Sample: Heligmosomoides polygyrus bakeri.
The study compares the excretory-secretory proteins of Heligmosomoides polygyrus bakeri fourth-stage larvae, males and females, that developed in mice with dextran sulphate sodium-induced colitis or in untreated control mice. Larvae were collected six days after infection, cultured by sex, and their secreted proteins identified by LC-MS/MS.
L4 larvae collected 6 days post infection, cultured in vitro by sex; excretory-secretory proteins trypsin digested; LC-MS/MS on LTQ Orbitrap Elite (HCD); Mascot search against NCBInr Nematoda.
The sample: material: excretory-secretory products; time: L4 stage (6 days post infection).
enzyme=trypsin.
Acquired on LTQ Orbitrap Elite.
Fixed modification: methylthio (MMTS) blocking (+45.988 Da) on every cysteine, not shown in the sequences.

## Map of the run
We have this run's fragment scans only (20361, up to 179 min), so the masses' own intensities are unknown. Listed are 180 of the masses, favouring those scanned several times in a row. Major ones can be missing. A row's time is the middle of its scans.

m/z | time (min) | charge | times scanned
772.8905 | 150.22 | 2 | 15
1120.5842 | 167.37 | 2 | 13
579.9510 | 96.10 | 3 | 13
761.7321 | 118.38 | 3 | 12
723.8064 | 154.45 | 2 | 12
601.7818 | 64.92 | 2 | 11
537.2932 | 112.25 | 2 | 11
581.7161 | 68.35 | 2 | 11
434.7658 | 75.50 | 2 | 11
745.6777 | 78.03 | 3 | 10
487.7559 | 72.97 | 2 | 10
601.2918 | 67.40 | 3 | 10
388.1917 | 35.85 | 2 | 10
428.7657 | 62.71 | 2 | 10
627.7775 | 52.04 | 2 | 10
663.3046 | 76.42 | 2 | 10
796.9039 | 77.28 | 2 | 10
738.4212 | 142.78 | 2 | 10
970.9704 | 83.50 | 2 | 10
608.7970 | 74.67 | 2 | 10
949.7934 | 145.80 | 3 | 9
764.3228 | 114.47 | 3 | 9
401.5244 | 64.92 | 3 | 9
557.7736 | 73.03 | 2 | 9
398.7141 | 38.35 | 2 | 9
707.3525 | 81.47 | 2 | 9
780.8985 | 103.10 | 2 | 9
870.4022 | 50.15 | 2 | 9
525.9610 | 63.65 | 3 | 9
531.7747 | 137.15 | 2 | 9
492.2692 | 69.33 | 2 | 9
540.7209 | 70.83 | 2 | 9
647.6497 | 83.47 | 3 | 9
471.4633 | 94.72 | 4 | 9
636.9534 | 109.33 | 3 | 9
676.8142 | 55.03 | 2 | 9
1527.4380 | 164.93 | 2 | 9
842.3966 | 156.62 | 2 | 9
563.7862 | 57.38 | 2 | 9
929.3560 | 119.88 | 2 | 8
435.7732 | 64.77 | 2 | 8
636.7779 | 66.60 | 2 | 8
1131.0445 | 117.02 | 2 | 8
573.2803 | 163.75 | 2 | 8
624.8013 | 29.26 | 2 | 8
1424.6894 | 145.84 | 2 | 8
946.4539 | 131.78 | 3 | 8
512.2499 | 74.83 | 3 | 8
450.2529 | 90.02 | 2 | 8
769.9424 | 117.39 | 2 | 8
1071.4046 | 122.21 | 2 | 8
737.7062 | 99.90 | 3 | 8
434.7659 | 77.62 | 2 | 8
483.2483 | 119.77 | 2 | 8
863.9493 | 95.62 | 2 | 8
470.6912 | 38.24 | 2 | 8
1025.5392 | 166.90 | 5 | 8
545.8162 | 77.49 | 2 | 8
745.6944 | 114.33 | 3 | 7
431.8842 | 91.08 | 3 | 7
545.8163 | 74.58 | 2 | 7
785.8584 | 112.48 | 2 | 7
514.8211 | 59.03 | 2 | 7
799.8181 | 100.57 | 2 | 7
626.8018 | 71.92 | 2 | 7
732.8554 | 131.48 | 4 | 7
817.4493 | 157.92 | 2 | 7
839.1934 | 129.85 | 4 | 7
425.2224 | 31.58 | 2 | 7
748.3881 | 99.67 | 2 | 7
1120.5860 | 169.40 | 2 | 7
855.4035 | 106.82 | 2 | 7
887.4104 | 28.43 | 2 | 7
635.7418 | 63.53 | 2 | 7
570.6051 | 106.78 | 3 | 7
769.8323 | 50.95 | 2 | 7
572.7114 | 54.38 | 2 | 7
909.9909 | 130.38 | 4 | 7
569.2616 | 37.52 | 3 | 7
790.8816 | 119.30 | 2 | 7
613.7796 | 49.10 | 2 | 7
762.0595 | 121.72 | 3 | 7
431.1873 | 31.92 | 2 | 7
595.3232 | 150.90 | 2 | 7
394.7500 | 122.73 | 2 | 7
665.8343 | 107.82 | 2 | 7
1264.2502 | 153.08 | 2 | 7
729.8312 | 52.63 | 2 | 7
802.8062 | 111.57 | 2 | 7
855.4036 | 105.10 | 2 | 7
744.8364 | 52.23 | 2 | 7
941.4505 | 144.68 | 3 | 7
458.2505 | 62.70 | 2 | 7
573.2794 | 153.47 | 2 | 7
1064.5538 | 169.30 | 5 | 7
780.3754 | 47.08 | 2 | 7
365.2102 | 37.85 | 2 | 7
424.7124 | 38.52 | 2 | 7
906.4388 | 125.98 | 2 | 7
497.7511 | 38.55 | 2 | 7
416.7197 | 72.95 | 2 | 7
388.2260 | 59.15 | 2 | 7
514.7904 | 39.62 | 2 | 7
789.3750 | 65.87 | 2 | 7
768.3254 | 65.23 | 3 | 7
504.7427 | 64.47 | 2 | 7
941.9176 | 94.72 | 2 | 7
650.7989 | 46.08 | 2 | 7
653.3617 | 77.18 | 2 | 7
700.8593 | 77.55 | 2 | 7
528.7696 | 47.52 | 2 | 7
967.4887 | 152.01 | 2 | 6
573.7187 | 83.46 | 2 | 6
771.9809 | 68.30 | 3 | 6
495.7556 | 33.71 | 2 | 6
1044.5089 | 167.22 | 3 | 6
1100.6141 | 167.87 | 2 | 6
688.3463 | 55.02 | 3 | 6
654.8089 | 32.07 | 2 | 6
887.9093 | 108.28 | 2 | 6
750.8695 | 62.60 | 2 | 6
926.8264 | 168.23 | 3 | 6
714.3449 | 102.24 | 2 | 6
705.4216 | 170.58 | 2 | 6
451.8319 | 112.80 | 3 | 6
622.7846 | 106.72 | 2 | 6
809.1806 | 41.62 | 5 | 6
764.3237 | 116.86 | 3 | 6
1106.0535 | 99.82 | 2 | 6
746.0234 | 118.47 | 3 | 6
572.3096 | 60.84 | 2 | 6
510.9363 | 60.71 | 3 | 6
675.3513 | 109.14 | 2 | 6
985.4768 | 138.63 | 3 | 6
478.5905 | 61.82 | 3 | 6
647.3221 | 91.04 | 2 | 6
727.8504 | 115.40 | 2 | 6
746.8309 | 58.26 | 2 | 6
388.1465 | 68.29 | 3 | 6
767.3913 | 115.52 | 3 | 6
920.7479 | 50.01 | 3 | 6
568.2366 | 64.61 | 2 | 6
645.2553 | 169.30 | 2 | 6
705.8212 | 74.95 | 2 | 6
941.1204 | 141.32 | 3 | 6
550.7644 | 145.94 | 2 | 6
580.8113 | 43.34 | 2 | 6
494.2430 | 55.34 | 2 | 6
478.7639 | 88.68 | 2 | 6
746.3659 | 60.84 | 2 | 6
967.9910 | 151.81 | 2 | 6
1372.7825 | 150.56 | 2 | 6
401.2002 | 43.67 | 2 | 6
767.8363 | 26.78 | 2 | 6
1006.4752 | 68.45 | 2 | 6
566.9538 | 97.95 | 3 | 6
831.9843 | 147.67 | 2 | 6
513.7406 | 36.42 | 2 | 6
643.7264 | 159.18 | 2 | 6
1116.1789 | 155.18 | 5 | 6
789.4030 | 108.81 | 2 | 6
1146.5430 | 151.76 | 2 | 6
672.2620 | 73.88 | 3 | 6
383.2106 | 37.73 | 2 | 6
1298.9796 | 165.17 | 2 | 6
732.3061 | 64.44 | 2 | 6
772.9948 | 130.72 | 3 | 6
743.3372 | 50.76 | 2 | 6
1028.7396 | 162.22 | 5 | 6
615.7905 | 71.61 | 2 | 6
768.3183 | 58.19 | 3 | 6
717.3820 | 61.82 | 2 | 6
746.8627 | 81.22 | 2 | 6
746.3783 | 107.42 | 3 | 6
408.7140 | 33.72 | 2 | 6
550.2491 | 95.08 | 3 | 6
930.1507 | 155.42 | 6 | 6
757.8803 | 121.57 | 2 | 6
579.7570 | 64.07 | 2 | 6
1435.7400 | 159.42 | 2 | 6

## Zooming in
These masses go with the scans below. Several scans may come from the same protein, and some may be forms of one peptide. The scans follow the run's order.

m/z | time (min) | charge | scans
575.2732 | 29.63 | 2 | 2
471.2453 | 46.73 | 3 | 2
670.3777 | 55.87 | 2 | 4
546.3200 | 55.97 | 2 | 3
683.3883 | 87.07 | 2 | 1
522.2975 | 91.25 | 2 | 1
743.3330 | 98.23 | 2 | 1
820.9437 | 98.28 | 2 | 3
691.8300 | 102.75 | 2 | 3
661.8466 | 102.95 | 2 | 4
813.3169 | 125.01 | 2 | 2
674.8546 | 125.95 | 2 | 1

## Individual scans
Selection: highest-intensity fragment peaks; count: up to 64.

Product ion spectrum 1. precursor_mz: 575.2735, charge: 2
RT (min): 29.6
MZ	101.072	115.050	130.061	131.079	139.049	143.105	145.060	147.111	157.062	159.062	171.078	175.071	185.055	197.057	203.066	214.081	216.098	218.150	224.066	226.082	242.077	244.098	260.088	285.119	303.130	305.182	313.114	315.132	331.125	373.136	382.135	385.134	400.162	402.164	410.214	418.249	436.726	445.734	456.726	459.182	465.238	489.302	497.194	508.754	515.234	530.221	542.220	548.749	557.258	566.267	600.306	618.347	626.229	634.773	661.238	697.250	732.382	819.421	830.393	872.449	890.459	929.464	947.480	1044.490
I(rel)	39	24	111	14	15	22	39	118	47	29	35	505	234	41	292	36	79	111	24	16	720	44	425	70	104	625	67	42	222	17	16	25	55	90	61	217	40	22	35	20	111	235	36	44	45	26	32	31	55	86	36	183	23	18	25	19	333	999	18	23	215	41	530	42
Interpreted peaks: y1 +K at 147.11, y2 +A at 218.15, y3 +S at 305.18, y5 +AI at 489.30, y6 +E at 618.35, y7 +N at 732.38, y8 +S at 819.42, y8 2+ at 410.21, y9 +A at 890.46, y9 2+ at 445.73, y10 +G at 947.48, b2 +DS at 203.07, b3 +G at 260.09, b4 +A at 331.13, b7 +SNE at 661.24, y9-H2O at 872.45, y9-H2O 2+ at 436.73, y10-H2O at 929.46, y10-H2O 2+ at 465.24, y11-H2O 2+ at 508.75, b2-H2O at 185.06, b3-H2O at 242.08, b4-H2O at 313.11, a2 at 175.07, a4 at 303.13, parent-H2O 2+ at 566.27, SG internal at 145.06, SGA internal at 216.10, NEA internal at 315.13, ASNE internal at 402.16
Sequence: DSGASNEAISAK, 99%
Protein: F-BAR domain-containing protein (HPBE_LOCUS9834, A0A3P7ZEG5)

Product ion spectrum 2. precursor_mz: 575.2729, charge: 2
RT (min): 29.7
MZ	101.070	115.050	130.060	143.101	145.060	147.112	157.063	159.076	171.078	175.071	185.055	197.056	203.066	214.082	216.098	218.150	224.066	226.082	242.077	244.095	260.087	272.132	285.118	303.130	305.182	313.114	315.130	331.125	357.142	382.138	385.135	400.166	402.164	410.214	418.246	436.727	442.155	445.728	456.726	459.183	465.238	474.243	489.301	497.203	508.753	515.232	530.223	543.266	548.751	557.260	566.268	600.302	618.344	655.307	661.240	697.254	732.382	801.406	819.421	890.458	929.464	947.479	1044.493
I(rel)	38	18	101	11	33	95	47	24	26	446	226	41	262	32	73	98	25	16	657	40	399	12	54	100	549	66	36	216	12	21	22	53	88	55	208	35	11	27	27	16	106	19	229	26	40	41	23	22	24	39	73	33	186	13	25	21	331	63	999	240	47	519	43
The same precursor as scan 1 and at about the same time. The peaks in common include that scan's y5, y6, y7, y8, y8 2+, y9, y9 2+ and y10.
Interpreted peaks: y1 +K at 147.11, y2 +A at 218.15, y3 +S at 305.18, y5 +AI at 489.30, y6 +E at 618.34, y7 +N at 732.38, y8 +S at 819.42, y8 2+ at 410.21, y9 +A at 890.46, y9 2+ at 445.73, y10 +G at 947.48, y10 2+ at 474.24, b2 +DS at 203.07, b3 +G at 260.09, b4 +A at 331.13, b7 +SNE at 661.24, y8-H2O at 801.41, y9-H2O 2+ at 436.73, y10-H2O at 929.46, y10-H2O 2+ at 465.24, y11-H2O 2+ at 508.75, b2-H2O at 185.06, b3-H2O at 242.08, b4-H2O at 313.11, a2 at 175.07, a4 at 303.13, parent-H2O 2+ at 566.27, SG internal at 145.06, AS internal at 159.08, SGA internal at 216.10, NEA internal at 315.13, ASNE internal at 402.16
Sequence: DSGASNEAISAK, 99%
Protein: F-BAR domain-containing protein (HPBE_LOCUS9834, A0A3P7ZEG5)

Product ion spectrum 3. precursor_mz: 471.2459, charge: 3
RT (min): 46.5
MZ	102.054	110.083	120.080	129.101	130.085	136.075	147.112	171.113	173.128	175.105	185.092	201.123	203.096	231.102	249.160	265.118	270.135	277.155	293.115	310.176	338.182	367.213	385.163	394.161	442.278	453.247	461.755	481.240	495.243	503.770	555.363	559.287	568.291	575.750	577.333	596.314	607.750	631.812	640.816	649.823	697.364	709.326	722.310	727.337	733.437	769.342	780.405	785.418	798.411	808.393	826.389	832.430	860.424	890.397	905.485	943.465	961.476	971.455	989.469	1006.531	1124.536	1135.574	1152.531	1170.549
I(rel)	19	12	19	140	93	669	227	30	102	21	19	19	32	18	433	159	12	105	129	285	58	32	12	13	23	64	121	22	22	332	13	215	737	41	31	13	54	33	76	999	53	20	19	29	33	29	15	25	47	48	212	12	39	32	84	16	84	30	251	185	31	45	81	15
Interpreted peaks: y1 +K at 147.11, y2 +Y at 310.18, y5 +PAV at 577.33, y6 +R at 733.44, y8 +GD at 905.49, y8 2+ at 453.25, y9 +T at 1006.53, y9 2+ at 503.77, y10 +E at 1135.57, y10 2+ at 568.29, y11 2+ +Y at 649.82, b2 +IY at 277.16, y1-H2O at 129.10, y1-NH3 at 130.09, y10-H2O 2+ at 559.29, y11-H2O 2+ at 640.82, a2 at 249.16, AV internal at 171.11, YE-CO internal at 265.12, YE internal at 293.12, YET internal at 394.16, immonium E at 102.05, immonium Y at 136.08
Sequence: IYETGDRPAVYK, 99%
Protein: F-BAR domain-containing protein (HPBE_LOCUS9834, A0A3P7ZEG5)

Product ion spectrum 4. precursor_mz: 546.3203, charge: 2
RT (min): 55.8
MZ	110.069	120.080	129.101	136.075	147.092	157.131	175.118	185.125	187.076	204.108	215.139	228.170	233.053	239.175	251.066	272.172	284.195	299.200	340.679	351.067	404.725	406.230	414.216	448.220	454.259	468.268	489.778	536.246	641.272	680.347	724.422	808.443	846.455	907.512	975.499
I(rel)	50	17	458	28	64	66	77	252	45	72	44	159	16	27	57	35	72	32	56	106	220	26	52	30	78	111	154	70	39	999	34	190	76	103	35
Interpreted peaks: y1 +R at 175.12, y4 +GVH at 468.27, y6 +PD at 680.35, y6 2+ at 340.68, y7 +K at 808.44, y7 2+ at 404.73, y8 +V at 907.51, y8 2+ at 454.26, y9 2+ +A at 489.78, b3 +IAV at 284.20, a2 at 157.13, VK internal at 228.17, immonium H at 110.07
Sequence: IAVKPDGVHR, 99%
Protein: Nucleoside diphosphate kinase (HPBE_LOCUS6223, A0A183FHH5)

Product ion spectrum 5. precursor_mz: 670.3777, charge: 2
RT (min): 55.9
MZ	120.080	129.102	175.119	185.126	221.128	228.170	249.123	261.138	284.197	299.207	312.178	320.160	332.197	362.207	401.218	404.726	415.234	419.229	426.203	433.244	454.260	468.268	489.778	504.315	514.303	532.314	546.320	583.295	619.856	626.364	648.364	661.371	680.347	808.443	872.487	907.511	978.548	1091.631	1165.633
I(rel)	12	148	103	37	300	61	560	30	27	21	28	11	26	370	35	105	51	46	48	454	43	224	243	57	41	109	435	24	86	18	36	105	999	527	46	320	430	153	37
Relative to scan 4, this peptide measures about 248.11 Da heavier. Shared peaks include scan 4's y1, y4, y6, y7, y7 2+, y8, y8 2+ and y9 2+. Shifted by that mass: that scan's b3 to 532.31 (b5 here).
Interpreted peaks: y1 +R at 175.12, y2 +H at 312.18, y4 +GV at 468.27, y5 +D at 583.30, y6 +P at 680.35, y7 +K at 808.44, y7 2+ at 404.73, y8 +V at 907.51, y8 2+ at 454.26, y9 +A at 978.55, y9 2+ at 489.78, y10 +I at 1091.63, y10 2+ at 546.32, y11 2+ +F at 619.86, b2 +TF at 249.12, b3 +I at 362.21, b4 +A at 433.24, b5 +V at 532.31, b8 +KPD at 872.49, b11 +GVH at 1165.63, b4-H2O at 415.23, b5-H2O at 514.30, a2 at 221.13, a5 at 504.32, parent-H2O 2+ at 661.37, VK internal at 228.17, IAV internal at 284.20, AVK internal at 299.21, FIA internal at 332.20, immonium F at 120.08
Sequence: TFIAVKPDGVHR, 99%
Protein: Nucleoside diphosphate kinase (HPBE_LOCUS6223, A0A183FHH5)

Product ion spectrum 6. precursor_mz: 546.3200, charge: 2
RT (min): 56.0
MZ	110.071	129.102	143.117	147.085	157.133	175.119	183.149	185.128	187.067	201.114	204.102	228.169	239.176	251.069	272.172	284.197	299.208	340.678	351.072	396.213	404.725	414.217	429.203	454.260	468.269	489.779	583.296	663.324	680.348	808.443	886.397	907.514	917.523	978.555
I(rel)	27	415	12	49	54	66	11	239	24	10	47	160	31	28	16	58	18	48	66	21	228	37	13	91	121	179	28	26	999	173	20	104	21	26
Same precursor as scan 4 and at about the same time. Shared peaks include that scan's y4, y6, y6 2+, y7, y7 2+, y8, y8 2+ and y9 2+.
Interpreted peaks: y1 +R at 175.12, y4 +GVH at 468.27, y5 +D at 583.30, y6 +P at 680.35, y6 2+ at 340.68, y7 +K at 808.44, y7 2+ at 404.73, y8 +V at 907.51, y8 2+ at 454.26, y9 +A at 978.56, y9 2+ at 489.78, b2 +IA at 185.13, b3 +V at 284.20, b9 at 917.52, y6-NH3 at 663.32, y7-NH3 2+ at 396.21, a2 at 157.13, VK internal at 228.17, AVK internal at 299.21, immonium H at 110.07
Sequence: IAVKPDGVHR, 99%
Protein: Nucleoside diphosphate kinase (HPBE_LOCUS6223, A0A183FHH5)

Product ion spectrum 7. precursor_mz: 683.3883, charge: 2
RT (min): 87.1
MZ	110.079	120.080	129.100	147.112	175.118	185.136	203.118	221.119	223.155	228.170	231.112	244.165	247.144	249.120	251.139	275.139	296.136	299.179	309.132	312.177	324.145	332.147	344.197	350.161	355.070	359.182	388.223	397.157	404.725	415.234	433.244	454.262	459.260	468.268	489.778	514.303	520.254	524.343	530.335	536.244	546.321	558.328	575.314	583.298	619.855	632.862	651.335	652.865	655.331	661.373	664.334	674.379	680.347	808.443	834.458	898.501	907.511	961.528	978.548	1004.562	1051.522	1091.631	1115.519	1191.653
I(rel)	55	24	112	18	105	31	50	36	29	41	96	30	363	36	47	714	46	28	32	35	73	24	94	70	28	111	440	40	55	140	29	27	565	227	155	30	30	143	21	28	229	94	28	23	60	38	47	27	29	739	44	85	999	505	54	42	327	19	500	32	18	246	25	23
Against scan 5, this peptide measures about 26.02 Da heavier. The peaks in common include scan 5's y7 2+, y8, y8 2+, y9, y9 2+, y10, y10 2+ and y11 2+. Moved by the same mass: that scan's b2 to 275.14, b3 to 388.22, b4 to 459.26, b5 to 558.33, b8 to 898.50.
Interpreted peaks: y1 +R at 175.12, y2 +H at 312.18, y4 +GV at 468.27, y5 +D at 583.30, y6 +P at 680.35, y7 +K at 808.44, y7 2+ at 404.73, y8 +V at 907.51, y8 2+ at 454.26, y9 +A at 978.55, y9 2+ at 489.78, y10 +I at 1091.63, y10 2+ at 546.32, y11 2+ +F at 619.86, b2 +[Delta:H(2)C(2)]-TF at 275.14, b3 +I at 388.22, b4 +A at 459.26, b5 +V at 558.33, b8 +KPD at 898.50, b11 +GVH at 1191.65, y9-NH3 at 961.53, a2 at 247.14, a5 at 530.34, parent-H2O 2+ at 674.38, VK internal at 228.17, immonium F at 120.08
Sequence: [Delta:H(2)C(2)]-TFIAVKPDGVHR, 85%; alternatively other, 15%
Protein: Nucleoside diphosphate kinase (HPBE_LOCUS6223, A0A183FHH5)

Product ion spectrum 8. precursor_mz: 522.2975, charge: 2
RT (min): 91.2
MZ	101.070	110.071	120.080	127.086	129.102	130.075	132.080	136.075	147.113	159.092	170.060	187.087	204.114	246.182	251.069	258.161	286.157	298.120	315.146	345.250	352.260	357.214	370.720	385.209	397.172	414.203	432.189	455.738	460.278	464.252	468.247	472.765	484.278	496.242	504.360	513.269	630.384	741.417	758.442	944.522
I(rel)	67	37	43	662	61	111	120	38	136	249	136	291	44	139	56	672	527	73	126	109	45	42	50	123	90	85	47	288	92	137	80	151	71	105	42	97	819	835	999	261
Interpreted peaks: y1 +K at 147.11, y2 +V at 246.18, y3 +V at 345.25, y4 +D at 460.28, y6 +GL at 630.38, y7 +Q at 758.44, y8 +W at 944.52, y8 2+ at 472.77, b2 +VW at 286.16, y1-H2O at 129.10, y7-NH3 at 741.42, y7-H2O 2+ at 370.72, y8-NH3 2+ at 464.25, a2 at 258.16, WQ internal at 315.15, GLDV internal at 385.21, immonium Q at 101.07, immonium W at 159.09
Sequence: VWQGLDVVK, 80%; alternatively VWQGIDVVK, 15%
Mass alone cannot separate the I and L versions.
Protein: Nucleoside diphosphate kinase (HPBE_LOCUS6223, A0A183FHH5)

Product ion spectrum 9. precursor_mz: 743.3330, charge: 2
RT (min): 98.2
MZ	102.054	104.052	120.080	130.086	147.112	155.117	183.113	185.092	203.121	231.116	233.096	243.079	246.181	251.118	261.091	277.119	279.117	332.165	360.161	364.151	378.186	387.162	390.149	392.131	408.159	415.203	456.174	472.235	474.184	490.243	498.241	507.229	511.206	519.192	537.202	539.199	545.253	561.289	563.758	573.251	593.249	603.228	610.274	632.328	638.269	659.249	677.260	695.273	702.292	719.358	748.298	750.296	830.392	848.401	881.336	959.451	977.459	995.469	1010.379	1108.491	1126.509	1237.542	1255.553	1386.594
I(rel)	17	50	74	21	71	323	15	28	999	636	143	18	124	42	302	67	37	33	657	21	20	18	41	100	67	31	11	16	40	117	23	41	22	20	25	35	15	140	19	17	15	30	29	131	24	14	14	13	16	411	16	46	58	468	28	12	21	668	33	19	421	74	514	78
Interpreted peaks: y1 +K at 147.11, y2 +V at 246.18, y5 +AED at 561.29, y6 +A at 632.33, y7 +S at 719.36, y8 +E at 848.40, y9 +F at 995.47, y9 2+ at 498.24, y10 +M at 1126.51, y10 2+ at 563.76, y11 +E at 1255.55, y12 +M at 1386.59, b2 +VM at 231.12, b3 +E at 360.16, b5 +MF at 638.27, y1-NH3 at 130.09, y8-H2O at 830.39, y9-H2O at 977.46, y10-H2O at 1108.49, y11-H2O at 1237.54, a2 at 203.12, a3 at 332.17, a5 at 610.27, ME-CO internal at 233.10, ME-H2O internal at 243.08, ME internal at 261.09, FE internal at 277.12, MF internal at 279.12, FES internal at 364.15, EMF-H2O internal at 390.15, MEM internal at 392.13, EMF internal at 408.16, EMFE internal at 537.20, MEMF internal at 539.20, immonium E at 102.05, immonium M at 104.05, immonium F at 120.08
Sequence: VMEMFESAAEDVK, 99%
Protein: F-BAR domain-containing protein (HPBE_LOCUS9834, A0A3P7ZEG5)

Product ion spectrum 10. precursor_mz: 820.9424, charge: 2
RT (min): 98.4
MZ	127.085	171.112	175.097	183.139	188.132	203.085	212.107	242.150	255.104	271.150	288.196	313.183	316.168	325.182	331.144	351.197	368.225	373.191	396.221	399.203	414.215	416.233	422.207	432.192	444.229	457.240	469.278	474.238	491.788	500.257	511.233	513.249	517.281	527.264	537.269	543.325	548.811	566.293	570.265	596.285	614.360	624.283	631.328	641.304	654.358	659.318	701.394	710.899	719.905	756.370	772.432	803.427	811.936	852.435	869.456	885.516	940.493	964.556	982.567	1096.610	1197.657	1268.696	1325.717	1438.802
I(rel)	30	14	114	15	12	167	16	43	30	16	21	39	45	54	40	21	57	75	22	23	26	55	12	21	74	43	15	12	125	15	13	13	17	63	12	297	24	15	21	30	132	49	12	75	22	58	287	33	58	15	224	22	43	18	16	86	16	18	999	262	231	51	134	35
Interpreted peaks: y5 at 543.33, y6 +A at 614.36, y7 +S at 701.39, y8 +A at 772.43, y9 +L at 885.52, y10 +P at 982.57, y10 2+ at 491.79, y11 +N at 1096.61, y11 2+ at 548.81, y12 +T at 1197.66, y13 +A at 1268.70, y14 +G at 1325.72, y15 +L at 1438.80, y15 2+ at 719.91, b2 +AM at 203.09, b3 +L at 316.17, b4 +G at 373.19, b5 +A at 444.23, b7 +TN at 659.32, b8 +P at 756.37, b9 +L at 869.46, b10 +A at 940.49, y10-H2O at 964.56, y14-H2O 2+ at 654.36, y15-H2O 2+ at 710.90, b6-H2O at 527.26, b7-H2O at 641.30, b9-NH3 at 852.44, a5 at 416.23, a7 at 631.33, parent-H2O 2+ at 811.94, LG internal at 171.11, LGA internal at 242.15, NPLA internal at 396.22
Sequence: AMLGATNPLASAPGTIR, 99%
Protein: Nucleoside diphosphate kinase (HPBE_LOCUS6223, A0A183FHH5)

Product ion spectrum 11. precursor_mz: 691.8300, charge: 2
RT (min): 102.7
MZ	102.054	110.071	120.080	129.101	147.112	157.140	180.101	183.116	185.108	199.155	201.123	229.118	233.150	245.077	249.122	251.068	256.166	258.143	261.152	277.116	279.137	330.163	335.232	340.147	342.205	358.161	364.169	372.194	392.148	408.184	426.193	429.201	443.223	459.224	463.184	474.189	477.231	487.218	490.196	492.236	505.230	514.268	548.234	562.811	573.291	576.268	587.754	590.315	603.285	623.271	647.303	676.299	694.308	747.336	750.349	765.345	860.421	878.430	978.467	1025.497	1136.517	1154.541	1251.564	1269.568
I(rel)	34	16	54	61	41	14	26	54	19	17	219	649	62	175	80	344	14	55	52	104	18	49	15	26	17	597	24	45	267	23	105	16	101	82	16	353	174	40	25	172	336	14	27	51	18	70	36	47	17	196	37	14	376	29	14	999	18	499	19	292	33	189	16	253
Interpreted peaks: y1 +K at 147.11, y5 at 623.27, y6 +A at 694.31, y7 +A at 765.35, y8 +I at 878.43, y9 +F at 1025.50, y10 +E at 1154.54, y11 +D at 1269.57, b2 +ID at 229.12, b3 +E at 358.16, b4 +F at 505.23, y1-H2O at 129.10, y2-H2O at 258.14, y6-H2O at 676.30, y7-H2O at 747.34, y8-H2O at 860.42, y11-H2O at 1251.56, b3-H2O at 340.15, b4-H2O at 487.22, a2 at 201.12, a3 at 330.16, a4 at 477.23, DE internal at 245.08, IAA internal at 256.17, DEF internal at 392.15, immonium E at 102.05, immonium F at 120.08
Sequence: IDEFIAAMTDEK, 99%
Protein: F-BAR domain-containing protein (HPBE_LOCUS9834, A0A3P7ZEG5)

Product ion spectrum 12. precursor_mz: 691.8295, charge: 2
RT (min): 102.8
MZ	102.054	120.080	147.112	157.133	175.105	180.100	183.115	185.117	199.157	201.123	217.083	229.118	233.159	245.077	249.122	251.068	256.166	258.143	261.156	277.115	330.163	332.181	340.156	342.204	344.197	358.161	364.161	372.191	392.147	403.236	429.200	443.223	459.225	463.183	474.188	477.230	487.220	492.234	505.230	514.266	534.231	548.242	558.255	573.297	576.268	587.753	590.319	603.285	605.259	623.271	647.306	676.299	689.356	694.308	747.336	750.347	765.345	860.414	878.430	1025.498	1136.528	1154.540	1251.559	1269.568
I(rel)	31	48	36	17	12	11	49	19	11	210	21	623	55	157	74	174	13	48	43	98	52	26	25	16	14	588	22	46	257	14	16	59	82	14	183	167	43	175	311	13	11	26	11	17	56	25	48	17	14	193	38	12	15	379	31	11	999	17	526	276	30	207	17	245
Same precursor as scan 11 and at about the same time. Recurring here: scan 11's y1, y5, y6, y7, y8, y9, y10 and y11.
Interpreted peaks: y1 +K at 147.11, y4 +TDE at 492.23, y5 +M at 623.27, y6 +A at 694.31, y7 +A at 765.35, y8 +I at 878.43, y9 +F at 1025.50, y10 +E at 1154.54, y11 +D at 1269.57, b2 +ID at 229.12, b3 +E at 358.16, b4 +F at 505.23, b6 +IA at 689.36, y2-H2O at 258.14, y5-H2O at 605.26, y6-H2O at 676.30, y7-H2O at 747.34, y8-H2O at 860.41, y10-H2O at 1136.53, y11-H2O at 1251.56, b4-H2O at 487.22, a2 at 201.12, a3 at 330.16, TD internal at 217.08, DE internal at 245.08, IAA internal at 256.17, DEF internal at 392.15, FIAA internal at 403.24, immonium E at 102.05, immonium F at 120.08
Sequence: IDEFIAAMTDEK, 99%
Protein: F-BAR domain-containing protein (HPBE_LOCUS9834, A0A3P7ZEG5)

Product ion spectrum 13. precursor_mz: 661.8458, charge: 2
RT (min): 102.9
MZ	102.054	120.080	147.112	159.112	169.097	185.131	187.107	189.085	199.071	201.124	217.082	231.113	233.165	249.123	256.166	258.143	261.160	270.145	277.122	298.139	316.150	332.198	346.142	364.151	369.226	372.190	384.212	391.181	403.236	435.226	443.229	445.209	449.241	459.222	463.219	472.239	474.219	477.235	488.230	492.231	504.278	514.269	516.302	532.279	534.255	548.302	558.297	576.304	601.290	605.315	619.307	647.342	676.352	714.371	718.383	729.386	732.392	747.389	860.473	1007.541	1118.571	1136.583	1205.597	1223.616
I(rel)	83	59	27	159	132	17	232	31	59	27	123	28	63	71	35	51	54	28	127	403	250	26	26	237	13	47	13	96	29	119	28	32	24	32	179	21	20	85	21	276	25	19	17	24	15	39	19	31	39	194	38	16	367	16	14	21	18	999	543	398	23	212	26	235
Interpreted peaks: y1 +K at 147.11, y3 +DE at 391.18, y4 +T at 492.23, y5 +I at 605.32, y6 +A at 676.35, y7 +A at 747.39, y8 +I at 860.47, y9 +F at 1007.54, y9 2+ at 504.28, y10 +E at 1136.58, y11 +S at 1223.62, b2 +VS at 187.11, b3 +E at 316.15, b4 +F at 463.22, b5 +I at 576.30, b6 +A at 647.34, b7 +A at 718.38, y2-H2O at 258.14, y4-H2O at 474.22, y10-H2O at 1118.57, y11-H2O at 1205.60, b2-H2O at 169.10, b3-H2O at 298.14, b4-H2O at 445.21, b5-H2O at 558.30, a2 at 159.11, a4 at 435.23, SE-CO internal at 189.09, SE-H2O internal at 199.07, SE internal at 217.08, FI-CO internal at 233.17, IAA internal at 256.17, FI internal at 261.16, FIA internal at 332.20, SEF-H2O internal at 346.14, SEF internal at 364.15, FIAA internal at 403.24, SEFI internal at 477.24, immonium E at 102.05, immonium F at 120.08
Sequence: VSEFIAAITDEK, 99%
Protein: F-BAR domain-containing protein (HPBE_LOCUS9834, A0A3P7ZEG5)

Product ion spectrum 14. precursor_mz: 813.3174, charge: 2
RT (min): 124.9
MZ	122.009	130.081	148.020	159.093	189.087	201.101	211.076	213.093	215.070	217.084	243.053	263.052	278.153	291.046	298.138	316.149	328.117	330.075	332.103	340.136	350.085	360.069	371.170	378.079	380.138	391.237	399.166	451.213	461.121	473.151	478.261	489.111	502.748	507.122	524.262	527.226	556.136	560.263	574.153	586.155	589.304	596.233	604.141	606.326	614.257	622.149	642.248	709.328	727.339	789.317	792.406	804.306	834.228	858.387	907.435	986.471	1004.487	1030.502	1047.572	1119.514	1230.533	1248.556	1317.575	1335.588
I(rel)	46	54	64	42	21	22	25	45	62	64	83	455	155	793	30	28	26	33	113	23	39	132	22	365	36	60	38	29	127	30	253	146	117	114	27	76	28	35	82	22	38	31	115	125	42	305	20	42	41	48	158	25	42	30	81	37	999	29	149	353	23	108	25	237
Interpreted peaks: nothing assigned
Sequence: no confident match

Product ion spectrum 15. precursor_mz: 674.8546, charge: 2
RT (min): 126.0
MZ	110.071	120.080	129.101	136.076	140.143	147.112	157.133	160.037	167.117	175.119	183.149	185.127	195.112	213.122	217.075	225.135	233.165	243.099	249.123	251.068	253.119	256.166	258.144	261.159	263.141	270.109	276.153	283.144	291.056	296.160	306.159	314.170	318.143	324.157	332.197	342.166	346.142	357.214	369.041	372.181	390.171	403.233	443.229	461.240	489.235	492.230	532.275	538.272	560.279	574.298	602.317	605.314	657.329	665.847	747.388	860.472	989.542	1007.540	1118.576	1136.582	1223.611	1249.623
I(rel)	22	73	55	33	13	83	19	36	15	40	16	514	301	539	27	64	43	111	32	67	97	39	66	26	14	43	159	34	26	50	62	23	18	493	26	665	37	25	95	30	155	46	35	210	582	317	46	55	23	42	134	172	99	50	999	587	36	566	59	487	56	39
Compared with scan 13, this peptide measures about 26.02 Da heavier. Shared peaks include scan 13's y1, y4, y5, y7, y8, y9, y10 and y11. Shifted by that mass: that scan's b2 to 213.12, b3 to 342.17, b4 to 489.24, b5 to 602.32.
Interpreted peaks: y1 +K at 147.11, y2 +E at 276.15, y4 +TD at 492.23, y5 +I at 605.31, y7 +AA at 747.39, y8 +I at 860.47, y9 +F at 1007.54, y10 +E at 1136.58, y11 +S at 1223.61, b2 +[Delta:H(2)C(2)]-VS at 213.12, b3 +E at 342.17, b4 +F at 489.24, b5 +I at 602.32, y1-H2O at 129.10, y2-H2O at 258.14, y10-H2O at 1118.58, y10-NH3 2+ at 560.28, b2-H2O at 195.11, b3-H2O at 324.16, a2 at 185.13, a3 at 314.17, a4 at 461.24, parent-H2O 2+ at 665.85, FI-CO internal at 233.17, IAA internal at 256.17, FI internal at 261.16, FIA internal at 332.20, AAIT internal at 357.21, FIAA internal at 403.23, immonium F at 120.08
Sequence: [Delta:H(2)C(2)]-VSEFIAAITDEK, 85%; alternatively other, 15%
Protein: F-BAR domain-containing protein (HPBE_LOCUS9834, A0A3P7ZEG5)

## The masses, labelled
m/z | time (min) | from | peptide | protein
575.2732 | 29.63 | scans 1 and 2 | DSGASNEAISAK | F-BAR domain-containing protein (A0A3P7ZEG5)
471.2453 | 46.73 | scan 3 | IYETGDRPAVYK | F-BAR domain-containing protein (A0A3P7ZEG5)
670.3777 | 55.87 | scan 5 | TFIAVKPDGVHR | Nucleoside diphosphate kinase (A0A183FHH5)
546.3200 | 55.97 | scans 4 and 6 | IAVKPDGVHR | Nucleoside diphosphate kinase (A0A183FHH5)
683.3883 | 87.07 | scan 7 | [Delta:H(2)C(2)]-TFIAVKPDGVHR | Nucleoside diphosphate kinase (A0A183FHH5)
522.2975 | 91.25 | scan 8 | VWQGLDVVK (I or L uncertain) | Nucleoside diphosphate kinase (A0A183FHH5)
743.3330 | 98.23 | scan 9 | VMEMFESAAEDVK | F-BAR domain-containing protein (A0A3P7ZEG5)
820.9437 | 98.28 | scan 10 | AMLGATNPLASAPGTIR | Nucleoside diphosphate kinase (A0A183FHH5)
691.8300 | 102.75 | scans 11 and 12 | IDEFIAAMTDEK | F-BAR domain-containing protein (A0A3P7ZEG5)
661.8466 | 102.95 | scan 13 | VSEFIAAITDEK | F-BAR domain-containing protein (A0A3P7ZEG5)
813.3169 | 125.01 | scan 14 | not assigned | -
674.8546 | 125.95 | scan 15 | [Delta:H(2)C(2)]-VSEFIAAITDEK | F-BAR domain-containing protein (A0A3P7ZEG5)

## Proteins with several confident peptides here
- Scans 1, 2, 3, 9, 11, 12, 13 and 15: 5 peptides of F-BAR domain-containing protein (HPBE_LOCUS9834, A0A3P7ZEG5). These scans cover residues 1370-1381, 1383-1395, 1439-1450 and 1561-1584 of its 1629 residues.
- Scans 4, 5, 6, 7, 8 and 10: 4 peptides of Nucleoside diphosphate kinase (HPBE_LOCUS6223, A0A183FHH5). These scans cover residues 36-47, 106-114 and 118-134 of its 182 residues.